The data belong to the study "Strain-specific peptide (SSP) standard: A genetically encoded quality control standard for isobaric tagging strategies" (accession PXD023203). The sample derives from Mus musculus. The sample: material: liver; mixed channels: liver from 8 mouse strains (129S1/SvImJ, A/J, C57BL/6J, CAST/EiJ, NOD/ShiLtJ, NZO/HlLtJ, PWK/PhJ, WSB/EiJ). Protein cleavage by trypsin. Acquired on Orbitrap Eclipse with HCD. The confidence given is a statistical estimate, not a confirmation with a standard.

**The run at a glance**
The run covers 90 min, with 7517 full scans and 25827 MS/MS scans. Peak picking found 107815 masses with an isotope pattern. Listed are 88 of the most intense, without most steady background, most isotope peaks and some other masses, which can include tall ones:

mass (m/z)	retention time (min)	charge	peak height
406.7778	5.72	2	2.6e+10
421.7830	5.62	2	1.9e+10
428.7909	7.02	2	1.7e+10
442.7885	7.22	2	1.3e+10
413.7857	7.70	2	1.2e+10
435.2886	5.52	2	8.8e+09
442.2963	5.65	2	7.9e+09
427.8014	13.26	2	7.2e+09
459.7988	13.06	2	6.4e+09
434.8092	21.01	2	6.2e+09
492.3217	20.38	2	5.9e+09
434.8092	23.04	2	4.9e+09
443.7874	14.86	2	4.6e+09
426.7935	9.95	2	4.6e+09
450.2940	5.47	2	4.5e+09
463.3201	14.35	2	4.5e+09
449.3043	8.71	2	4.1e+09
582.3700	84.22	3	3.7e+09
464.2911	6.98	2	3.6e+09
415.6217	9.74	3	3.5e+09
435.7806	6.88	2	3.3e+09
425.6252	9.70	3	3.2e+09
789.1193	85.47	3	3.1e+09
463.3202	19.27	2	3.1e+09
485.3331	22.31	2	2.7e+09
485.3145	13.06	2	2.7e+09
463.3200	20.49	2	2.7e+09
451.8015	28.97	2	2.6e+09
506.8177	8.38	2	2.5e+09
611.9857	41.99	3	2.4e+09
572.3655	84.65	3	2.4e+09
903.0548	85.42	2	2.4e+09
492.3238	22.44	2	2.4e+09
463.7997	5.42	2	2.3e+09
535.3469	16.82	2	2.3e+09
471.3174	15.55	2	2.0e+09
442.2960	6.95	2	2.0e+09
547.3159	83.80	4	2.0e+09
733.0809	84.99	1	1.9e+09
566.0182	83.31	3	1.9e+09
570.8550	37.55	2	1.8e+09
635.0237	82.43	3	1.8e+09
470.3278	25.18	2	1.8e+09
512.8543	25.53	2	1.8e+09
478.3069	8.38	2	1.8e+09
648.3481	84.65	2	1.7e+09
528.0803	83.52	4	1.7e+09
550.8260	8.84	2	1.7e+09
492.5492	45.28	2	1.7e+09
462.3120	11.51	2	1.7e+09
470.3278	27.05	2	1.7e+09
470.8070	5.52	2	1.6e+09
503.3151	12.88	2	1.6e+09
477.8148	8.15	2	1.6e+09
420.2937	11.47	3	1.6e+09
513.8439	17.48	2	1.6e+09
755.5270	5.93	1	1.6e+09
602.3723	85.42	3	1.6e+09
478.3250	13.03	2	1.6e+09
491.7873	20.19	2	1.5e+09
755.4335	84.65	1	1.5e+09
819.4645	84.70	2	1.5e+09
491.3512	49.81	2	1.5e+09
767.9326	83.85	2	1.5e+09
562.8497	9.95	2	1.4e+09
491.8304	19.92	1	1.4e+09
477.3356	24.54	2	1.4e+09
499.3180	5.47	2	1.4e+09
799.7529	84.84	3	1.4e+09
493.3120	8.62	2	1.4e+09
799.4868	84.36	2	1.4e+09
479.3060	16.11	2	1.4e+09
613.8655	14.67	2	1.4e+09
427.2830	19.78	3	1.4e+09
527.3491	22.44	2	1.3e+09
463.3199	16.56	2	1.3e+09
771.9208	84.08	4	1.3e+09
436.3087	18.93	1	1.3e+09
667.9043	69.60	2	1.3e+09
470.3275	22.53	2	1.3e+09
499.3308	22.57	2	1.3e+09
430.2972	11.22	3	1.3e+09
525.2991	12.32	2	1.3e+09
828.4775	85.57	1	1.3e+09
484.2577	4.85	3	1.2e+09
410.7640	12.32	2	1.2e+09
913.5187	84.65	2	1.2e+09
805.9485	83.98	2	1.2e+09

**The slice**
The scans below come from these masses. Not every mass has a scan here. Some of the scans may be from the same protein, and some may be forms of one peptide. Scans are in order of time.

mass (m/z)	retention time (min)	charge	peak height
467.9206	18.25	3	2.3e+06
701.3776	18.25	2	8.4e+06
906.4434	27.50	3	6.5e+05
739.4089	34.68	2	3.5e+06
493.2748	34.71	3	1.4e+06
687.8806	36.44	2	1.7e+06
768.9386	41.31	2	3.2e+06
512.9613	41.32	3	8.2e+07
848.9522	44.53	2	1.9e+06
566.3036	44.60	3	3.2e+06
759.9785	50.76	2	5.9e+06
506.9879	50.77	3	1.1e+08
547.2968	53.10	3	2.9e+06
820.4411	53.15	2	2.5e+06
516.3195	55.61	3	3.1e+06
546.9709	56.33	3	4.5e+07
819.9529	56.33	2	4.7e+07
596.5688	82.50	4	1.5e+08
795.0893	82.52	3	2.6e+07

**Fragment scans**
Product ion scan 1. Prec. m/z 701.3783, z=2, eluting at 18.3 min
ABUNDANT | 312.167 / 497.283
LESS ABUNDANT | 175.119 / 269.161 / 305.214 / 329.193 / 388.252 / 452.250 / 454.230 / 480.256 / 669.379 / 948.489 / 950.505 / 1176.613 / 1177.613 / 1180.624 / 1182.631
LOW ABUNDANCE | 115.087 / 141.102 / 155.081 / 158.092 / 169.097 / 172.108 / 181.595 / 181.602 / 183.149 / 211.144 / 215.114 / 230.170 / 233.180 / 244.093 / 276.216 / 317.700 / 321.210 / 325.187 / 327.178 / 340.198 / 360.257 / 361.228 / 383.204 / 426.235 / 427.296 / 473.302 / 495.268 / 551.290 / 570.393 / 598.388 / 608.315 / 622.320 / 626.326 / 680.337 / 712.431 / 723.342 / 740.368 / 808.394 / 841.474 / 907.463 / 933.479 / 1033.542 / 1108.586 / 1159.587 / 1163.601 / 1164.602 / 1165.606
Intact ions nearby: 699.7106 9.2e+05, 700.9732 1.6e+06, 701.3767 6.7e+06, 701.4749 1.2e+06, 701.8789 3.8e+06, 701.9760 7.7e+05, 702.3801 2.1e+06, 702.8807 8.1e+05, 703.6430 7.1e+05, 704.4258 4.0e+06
Candidates, best first:
  (+304.21)-M(+15.99)PINEPAPGR 99%
Explained peaks:
175.119: y1
329.193: y3
497.283: y5
626.326: y6
740.368: y7
950.505: y9
452.250: b1
158.092: y1-NH3
215.114: y2-NH3
312.167: y3-NH3
383.204: y4-NH3
480.256: y5-NH3
608.315: y6-H2O
723.342: y7-NH3
933.479: y9-NH3
598.388: b3-CH4SO
712.431: b4-CH4SO
841.474: b5-CH4SO
669.379: precursor-CH4SO++
325.187: int(PIN)
454.230: int(PINE)
622.320: int(PINEPA)
305.214: cleaved tag

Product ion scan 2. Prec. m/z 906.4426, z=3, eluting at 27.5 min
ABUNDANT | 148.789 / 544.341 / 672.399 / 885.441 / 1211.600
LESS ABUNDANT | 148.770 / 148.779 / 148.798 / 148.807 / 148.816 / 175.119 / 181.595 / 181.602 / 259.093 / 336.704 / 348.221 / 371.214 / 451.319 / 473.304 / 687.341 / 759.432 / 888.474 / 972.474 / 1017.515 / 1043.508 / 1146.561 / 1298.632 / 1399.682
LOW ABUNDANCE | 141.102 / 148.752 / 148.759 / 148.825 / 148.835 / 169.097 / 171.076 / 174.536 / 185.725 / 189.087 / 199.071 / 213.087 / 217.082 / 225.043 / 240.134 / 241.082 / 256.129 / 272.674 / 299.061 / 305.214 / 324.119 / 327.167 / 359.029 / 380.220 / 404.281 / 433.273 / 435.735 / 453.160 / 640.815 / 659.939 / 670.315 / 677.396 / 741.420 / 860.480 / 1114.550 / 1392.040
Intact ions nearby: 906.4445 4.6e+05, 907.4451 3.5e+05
Candidates, best first:
  (+304.21)-PAAQSEEETATSPAASPTPQSAER 99%
Explained peaks:
175.119: y1
687.341: y6
885.441: y8
972.474: y9
1043.508: y10
1114.550: y11
1211.600: y12
1298.632: y13
1399.682: y14
473.304: b2
544.341: b3
672.399: b4
759.432: b5
888.474: b6
1017.515: b7
1146.561: b8
670.315: y6-NH3
640.815: y13-H2O++
741.420: b5-H2O
860.480: a6
141.102: int(PA-CO)
169.097: int(PA)
171.076: int(TS-H2O)
189.087: int(TS)
199.071: int(SE-H2O)
217.082: int(SE)
240.134: int(PAA)
241.082: int(EE-H2O)
256.129: int(SPA)
259.093: int(EE)
327.167: int(TPQ)
305.214: cleaved tag

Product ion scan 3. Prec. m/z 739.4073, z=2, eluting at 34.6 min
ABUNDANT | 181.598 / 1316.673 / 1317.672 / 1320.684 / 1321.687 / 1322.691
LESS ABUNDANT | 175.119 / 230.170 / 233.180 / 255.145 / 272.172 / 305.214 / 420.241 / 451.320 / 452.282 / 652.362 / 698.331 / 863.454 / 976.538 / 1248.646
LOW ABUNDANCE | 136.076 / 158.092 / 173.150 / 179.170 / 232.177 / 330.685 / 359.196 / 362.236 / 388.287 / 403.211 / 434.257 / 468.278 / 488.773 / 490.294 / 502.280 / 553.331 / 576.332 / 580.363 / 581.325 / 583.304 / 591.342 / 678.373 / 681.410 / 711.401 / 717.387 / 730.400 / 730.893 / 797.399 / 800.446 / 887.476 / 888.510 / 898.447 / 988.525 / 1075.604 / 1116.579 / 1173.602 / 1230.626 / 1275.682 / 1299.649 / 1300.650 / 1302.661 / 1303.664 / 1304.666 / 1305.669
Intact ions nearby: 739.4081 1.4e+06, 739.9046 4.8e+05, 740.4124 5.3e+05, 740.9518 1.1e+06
Candidates, best first:
  (+304.21)-GQTSGQIVMPR 99%
Explained peaks:
175.119: y1
272.172: y2
403.211: y3
502.280: y4
800.446: y7
887.476: y8
988.525: y9
1116.579: y10
362.236: b1
490.294: b2
591.342: b3
678.373: b4
863.454: b6
976.538: b7
1075.604: b8
158.092: y1-NH3
255.145: y2-NH3
717.387: b5-H2O
730.400: precursor-H2O++
730.893: precursor-NH3++
305.214: cleaved tag

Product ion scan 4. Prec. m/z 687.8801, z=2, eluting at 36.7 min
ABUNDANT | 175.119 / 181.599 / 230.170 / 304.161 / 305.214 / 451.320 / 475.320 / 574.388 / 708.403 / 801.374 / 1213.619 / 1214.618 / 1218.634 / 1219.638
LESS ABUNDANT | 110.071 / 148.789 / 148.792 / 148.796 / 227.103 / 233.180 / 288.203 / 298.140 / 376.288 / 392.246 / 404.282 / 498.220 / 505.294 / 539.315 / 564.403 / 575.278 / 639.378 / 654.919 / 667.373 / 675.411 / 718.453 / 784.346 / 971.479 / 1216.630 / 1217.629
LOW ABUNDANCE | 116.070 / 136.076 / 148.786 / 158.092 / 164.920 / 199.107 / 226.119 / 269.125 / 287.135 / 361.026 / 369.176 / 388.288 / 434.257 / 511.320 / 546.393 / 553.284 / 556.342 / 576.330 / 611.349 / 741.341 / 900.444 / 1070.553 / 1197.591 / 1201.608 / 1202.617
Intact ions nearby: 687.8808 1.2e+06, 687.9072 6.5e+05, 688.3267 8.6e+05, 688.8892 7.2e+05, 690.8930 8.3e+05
Candidates, best first:
  (+304.21)-VAVPEAAEER 99%
Explained peaks:
175.119: y1
304.161: y2
575.278: y5
801.374: y7
900.444: y8
971.479: y9
404.282: b1
475.320: b2
574.388: b3
158.092: y1-NH3
287.135: y2-NH3
784.346: y7-NH3
376.288: a1
546.393: a3
298.140: int(PEA)
369.176: int(PEAA)
498.220: int(PEAAE)
305.214: cleaved tag

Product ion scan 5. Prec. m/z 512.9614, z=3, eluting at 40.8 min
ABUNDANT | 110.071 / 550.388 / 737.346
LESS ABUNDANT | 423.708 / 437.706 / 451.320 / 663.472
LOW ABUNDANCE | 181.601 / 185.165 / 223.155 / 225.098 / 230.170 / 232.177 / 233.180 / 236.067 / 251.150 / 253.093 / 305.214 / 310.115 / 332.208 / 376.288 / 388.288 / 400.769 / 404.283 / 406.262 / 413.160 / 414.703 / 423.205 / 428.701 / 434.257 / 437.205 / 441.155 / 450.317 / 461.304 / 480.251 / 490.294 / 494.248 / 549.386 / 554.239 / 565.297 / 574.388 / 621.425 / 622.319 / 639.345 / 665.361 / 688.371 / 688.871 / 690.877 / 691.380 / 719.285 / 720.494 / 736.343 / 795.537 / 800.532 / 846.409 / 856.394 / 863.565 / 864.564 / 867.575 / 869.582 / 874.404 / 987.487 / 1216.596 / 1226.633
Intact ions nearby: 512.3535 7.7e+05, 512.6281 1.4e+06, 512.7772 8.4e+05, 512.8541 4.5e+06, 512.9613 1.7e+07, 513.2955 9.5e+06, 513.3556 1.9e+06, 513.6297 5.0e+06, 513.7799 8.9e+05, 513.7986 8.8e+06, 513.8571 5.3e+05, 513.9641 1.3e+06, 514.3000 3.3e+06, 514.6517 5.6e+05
Candidates, best first:
  (+304.21)-EMGDHLVK(+304.21) 99%
Explained peaks:
451.320: y1
550.388: y2
663.472: y3
800.532: y4
400.769: y4++
434.257: b1
565.297: b2
622.319: b3
737.346: b4
874.404: b5
437.706: b5++
987.487: b6
494.248: b6++
856.394: b5-H2O
428.701: b5-H2O++
406.262: a1
846.409: a5
223.155: int(HL-CO)
225.098: int(DH-CO)
251.150: int(HL)
253.093: int(DH)
310.115: int(GDH)
441.155: int(MGDH)
110.071: imm H
305.214: cleaved tag

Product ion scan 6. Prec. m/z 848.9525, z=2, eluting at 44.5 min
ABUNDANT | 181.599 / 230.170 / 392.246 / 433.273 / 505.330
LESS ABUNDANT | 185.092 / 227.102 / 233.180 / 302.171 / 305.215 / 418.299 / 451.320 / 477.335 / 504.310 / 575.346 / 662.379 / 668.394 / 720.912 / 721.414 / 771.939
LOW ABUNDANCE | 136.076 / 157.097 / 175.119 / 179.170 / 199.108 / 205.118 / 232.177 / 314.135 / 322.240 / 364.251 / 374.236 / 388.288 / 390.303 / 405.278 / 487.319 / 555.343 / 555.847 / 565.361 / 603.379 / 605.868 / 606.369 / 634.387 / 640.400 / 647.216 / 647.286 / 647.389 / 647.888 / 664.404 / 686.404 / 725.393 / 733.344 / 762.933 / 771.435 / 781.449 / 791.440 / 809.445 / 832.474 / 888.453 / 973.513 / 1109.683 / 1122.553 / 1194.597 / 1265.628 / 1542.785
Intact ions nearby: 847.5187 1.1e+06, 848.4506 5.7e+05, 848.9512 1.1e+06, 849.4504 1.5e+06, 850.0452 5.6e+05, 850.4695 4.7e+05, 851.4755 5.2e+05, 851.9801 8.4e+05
Candidates, best first:
  (+304.21)-QAASFYC(+57.02)NK(+304.21) 99%
Explained peaks:
451.320: y1
565.361: y2
725.393: y3
888.453: y4
1122.553: y6
433.273: b1
504.310: b2
575.346: b3
662.379: b4
809.445: b5
791.440: b5-H2O
405.278: a1
634.387: a4
781.449: a5
136.076: imm Y
305.215: cleaved tag

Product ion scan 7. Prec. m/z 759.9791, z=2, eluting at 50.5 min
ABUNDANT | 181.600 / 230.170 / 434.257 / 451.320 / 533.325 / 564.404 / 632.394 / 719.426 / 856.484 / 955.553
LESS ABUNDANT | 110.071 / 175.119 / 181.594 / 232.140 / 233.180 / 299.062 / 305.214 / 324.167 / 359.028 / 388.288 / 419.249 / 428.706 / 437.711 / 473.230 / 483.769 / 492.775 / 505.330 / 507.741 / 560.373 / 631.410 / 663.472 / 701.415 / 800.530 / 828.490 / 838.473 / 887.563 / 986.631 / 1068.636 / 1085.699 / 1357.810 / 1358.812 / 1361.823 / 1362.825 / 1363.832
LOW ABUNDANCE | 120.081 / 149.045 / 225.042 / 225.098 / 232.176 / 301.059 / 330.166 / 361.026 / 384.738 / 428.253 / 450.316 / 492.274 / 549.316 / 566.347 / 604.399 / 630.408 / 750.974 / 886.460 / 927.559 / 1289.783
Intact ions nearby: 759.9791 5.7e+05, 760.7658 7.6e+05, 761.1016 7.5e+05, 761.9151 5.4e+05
Candidates, best first:
  (+304.21)-EVVSHVIK(+304.21) 99%
Explained peaks:
451.320: y1
564.404: y2
663.472: y3
800.530: y4
887.563: y5
986.631: y6
1085.699: y7
434.257: b1
533.325: b2
632.394: b3
719.426: b4
856.484: b5
955.553: b6
1068.636: b7
701.415: b4-H2O
838.473: b5-H2O
505.330: a2
604.399: a3
828.490: a5
927.559: a6
750.974: precursor-H2O++
225.098: int(SH)
324.167: int(VSH)
110.071: imm H
305.214: cleaved tag

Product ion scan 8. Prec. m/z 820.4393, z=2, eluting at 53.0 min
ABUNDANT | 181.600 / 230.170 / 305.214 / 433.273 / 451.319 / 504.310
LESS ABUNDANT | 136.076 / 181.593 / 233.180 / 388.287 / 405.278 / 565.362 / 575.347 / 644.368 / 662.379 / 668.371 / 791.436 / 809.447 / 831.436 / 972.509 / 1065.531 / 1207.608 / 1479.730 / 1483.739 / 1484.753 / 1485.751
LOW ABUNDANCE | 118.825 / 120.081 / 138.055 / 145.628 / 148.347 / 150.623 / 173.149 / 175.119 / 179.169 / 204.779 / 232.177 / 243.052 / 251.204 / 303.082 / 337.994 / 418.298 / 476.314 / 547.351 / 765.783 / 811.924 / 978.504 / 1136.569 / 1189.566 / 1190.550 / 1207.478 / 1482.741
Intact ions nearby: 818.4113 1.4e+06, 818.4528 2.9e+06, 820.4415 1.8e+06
Against scan 6, the neutral mass is about 57.03 Da lighter. The peaks in common include scan 6's b1, b2, b3, b4, b5, y1 and y2. Shifted by that mass: that scan's y3 to 668.371, y4 to 831.436, y6 to 1065.531.
Candidates, best first:
  (+304.21)-QAASFYCNK(+304.21) 99%
Explained peaks:
451.319: y1
565.362: y2
668.371: y3
831.436: y4
978.504: y5
1065.531: y6
1136.569: y7
1207.608: y8
433.273: b1
504.310: b2
575.347: b3
662.379: b4
809.447: b5
972.509: b6
1189.566: b8
644.368: b4-H2O
791.436: b5-H2O
405.278: a1
476.314: a2
547.351: a3
811.924: precursor-NH3++
120.081: imm F
136.076: imm Y
305.214: cleaved tag

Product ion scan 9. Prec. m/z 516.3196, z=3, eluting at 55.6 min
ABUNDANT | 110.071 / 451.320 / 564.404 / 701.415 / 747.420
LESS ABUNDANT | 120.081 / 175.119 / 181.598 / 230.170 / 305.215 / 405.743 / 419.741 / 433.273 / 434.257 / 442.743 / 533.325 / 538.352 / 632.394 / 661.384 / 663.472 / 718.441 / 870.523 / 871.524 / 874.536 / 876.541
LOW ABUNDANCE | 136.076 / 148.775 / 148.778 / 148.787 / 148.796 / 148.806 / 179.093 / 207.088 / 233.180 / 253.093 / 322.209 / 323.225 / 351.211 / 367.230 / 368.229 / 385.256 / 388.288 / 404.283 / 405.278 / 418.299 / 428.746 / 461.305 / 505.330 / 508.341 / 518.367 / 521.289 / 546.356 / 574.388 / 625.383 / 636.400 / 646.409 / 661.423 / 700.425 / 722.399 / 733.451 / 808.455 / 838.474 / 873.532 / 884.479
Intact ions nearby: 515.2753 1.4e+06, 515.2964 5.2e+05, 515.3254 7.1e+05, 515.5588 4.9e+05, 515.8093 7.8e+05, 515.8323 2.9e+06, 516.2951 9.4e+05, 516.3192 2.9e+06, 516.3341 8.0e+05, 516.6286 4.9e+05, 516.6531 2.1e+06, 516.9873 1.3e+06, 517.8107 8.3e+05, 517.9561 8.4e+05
Against scan 7, this peptide measures about 27.99 Da heavier. Recurring here: scan 7's b1, b2, b3, y1, y2 and y3. Moved by the same mass: scan 7's b4 to 747.420, b5 to 884.479.
Candidates, best first:
  (+304.21)-EVVS(+27.99)HVIK(+304.21) 90%
Explained peaks:
451.320: y1
564.404: y2
663.472: y3
434.257: b1
533.325: b2
632.394: b3
747.420: b4
884.479: b5
442.743: b5++
505.330: a2
253.093: int(S(+27.99)H)
110.071: imm H
305.215: cleaved tag

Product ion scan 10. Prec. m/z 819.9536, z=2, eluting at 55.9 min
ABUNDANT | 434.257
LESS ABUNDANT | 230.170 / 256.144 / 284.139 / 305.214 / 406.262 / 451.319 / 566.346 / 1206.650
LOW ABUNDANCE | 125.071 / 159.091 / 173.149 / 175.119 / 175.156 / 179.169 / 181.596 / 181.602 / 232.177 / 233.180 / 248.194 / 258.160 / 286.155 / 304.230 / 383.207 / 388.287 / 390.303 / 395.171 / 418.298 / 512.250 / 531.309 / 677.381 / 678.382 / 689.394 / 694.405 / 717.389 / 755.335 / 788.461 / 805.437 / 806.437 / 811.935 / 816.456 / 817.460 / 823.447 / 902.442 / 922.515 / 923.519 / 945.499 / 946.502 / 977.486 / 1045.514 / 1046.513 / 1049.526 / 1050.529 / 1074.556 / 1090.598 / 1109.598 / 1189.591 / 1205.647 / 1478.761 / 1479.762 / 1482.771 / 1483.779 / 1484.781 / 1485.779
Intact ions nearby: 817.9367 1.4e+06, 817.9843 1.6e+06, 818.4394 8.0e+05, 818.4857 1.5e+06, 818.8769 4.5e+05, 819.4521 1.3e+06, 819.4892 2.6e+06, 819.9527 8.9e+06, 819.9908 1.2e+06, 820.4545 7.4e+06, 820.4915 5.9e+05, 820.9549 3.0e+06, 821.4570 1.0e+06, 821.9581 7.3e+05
Candidates, best first:
  (+304.21)-EPWVEQDK(+304.21) 99%
Explained peaks:
451.319: y1
566.346: y2
694.405: y3
823.447: y4
922.515: y5
1205.647: y7
434.257: b1
531.309: b2
717.389: b3
816.456: b4
945.499: b5
677.381: y3-NH3
805.437: y4-H2O
406.262: a1
689.394: a3
788.461: a4
256.144: int(PW-CO)
258.160: int(WV-CO)
284.139: int(PW)
286.155: int(WV)
383.207: int(PWV)
512.250: int(PWVE)
755.335: int(PWVEQD)
159.091: imm W
305.214: cleaved tag
946.502: b5 isotope

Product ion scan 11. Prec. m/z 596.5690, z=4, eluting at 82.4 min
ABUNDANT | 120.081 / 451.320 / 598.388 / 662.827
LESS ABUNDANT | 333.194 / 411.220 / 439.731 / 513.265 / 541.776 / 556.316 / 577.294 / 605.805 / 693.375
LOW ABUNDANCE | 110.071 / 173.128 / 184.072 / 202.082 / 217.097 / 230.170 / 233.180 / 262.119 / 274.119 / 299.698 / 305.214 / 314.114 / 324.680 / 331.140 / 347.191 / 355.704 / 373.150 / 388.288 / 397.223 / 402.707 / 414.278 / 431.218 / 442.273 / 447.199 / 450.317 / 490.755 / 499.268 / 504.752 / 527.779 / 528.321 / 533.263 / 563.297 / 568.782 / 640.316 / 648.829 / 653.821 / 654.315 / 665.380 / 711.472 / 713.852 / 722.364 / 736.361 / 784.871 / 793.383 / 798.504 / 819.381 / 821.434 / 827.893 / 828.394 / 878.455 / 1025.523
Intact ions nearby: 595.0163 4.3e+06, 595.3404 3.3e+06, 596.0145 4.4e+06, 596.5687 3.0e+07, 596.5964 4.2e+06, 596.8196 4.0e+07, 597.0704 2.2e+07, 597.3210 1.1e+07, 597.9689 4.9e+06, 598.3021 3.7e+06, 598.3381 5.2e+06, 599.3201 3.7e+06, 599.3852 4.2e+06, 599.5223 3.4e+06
Candidates, best first:
  (+304.21)-HNHQGFGAGNFNSLFK(+304.21) 99%
Explained peaks:
451.320: y1
598.388: y2
299.698: y2++
711.472: y3
798.504: y4
442.273: b1
556.316: b2
693.375: b3
347.191: b3++
821.434: b4
411.220: b4++
878.455: b5
439.731: b5++
1025.523: b6
513.265: b6++
541.776: b7++
577.294: b8++
605.805: b9++
662.827: b10++
736.361: b11++
793.383: b12++
402.707: b4-NH3++
431.218: b5-NH3++
504.752: b6-NH3++
533.263: b7-NH3++
568.782: b8-NH3++
653.821: b10-H2O++
654.315: b10-NH3++
784.871: b12-NH3++
827.893: b13-H2O++
414.278: a1
528.321: a2
665.380: a3
184.072: int(NS-H2O)
202.082: int(NS)
262.119: int(NF)
110.071: imm H
120.081: imm F
305.214: cleaved tag
828.394: b13-H2O++ isotope

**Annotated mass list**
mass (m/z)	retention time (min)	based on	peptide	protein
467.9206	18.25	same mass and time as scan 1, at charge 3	(+304.21)-M(+15.99)PINEPAPGR	Hpd
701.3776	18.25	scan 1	(+304.21)-M(+15.99)PINEPAPGR	Hpd
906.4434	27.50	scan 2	(+304.21)-PAAQSEEETATSPAASPTPQSAER	Eif3b
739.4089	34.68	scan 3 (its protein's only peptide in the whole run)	(+304.21)-GQTSGQIVMPR	Itpa (rests on one peptide)
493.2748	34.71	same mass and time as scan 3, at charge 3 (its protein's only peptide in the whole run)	(+304.21)-GQTSGQIVMPR	Itpa (rests on one peptide)
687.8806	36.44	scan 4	(+304.21)-VAVPEAAEER	Eif3b
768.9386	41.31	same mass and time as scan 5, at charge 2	(+304.21)-EMGDHLVK(+304.21)	Hpd
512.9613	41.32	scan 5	(+304.21)-EMGDHLVK(+304.21)	Hpd
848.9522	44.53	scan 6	(+304.21)-QAASFYC(+57.02)NK(+304.21)	Hpd
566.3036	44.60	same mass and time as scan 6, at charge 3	(+304.21)-QAASFYC(+57.02)NK(+304.21)	Hpd
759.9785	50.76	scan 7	(+304.21)-EVVSHVIK(+304.21)	Hpd
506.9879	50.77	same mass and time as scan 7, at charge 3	(+304.21)-EVVSHVIK(+304.21)	Hpd
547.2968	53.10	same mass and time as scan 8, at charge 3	(+304.21)-QAASFYCNK(+304.21)	Hpd
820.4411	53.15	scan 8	(+304.21)-QAASFYCNK(+304.21)	Hpd
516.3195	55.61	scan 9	(+304.21)-EVVS(+27.99)HVIK(+304.21)	Hpd
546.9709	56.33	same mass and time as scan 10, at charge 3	(+304.21)-EPWVEQDK(+304.21)	Hpd
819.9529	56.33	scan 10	(+304.21)-EPWVEQDK(+304.21)	Hpd
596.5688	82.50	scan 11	(+304.21)-HNHQGFGAGNFNSLFK(+304.21)	Hpd
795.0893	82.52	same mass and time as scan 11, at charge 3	(+304.21)-HNHQGFGAGNFNSLFK(+304.21)	Hpd

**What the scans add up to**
- Scans 1, 5, 6, 7, 8, 9, 10 and 11: 6 peptides of 4-hydroxyphenylpyruvate dioxygenase (Hpd, P49429). These scans cover residues 31-39, 56-63, 81-88, 120-127, 238-247 and 354-369 of its 393 residues.
- Scans 2 and 4: 2 peptides of Eukaryotic translation initiation factor 3 subunit B (Eif3b, Q8JZQ9). These scans cover residues 7-16 and 64-87 of its 803 residues.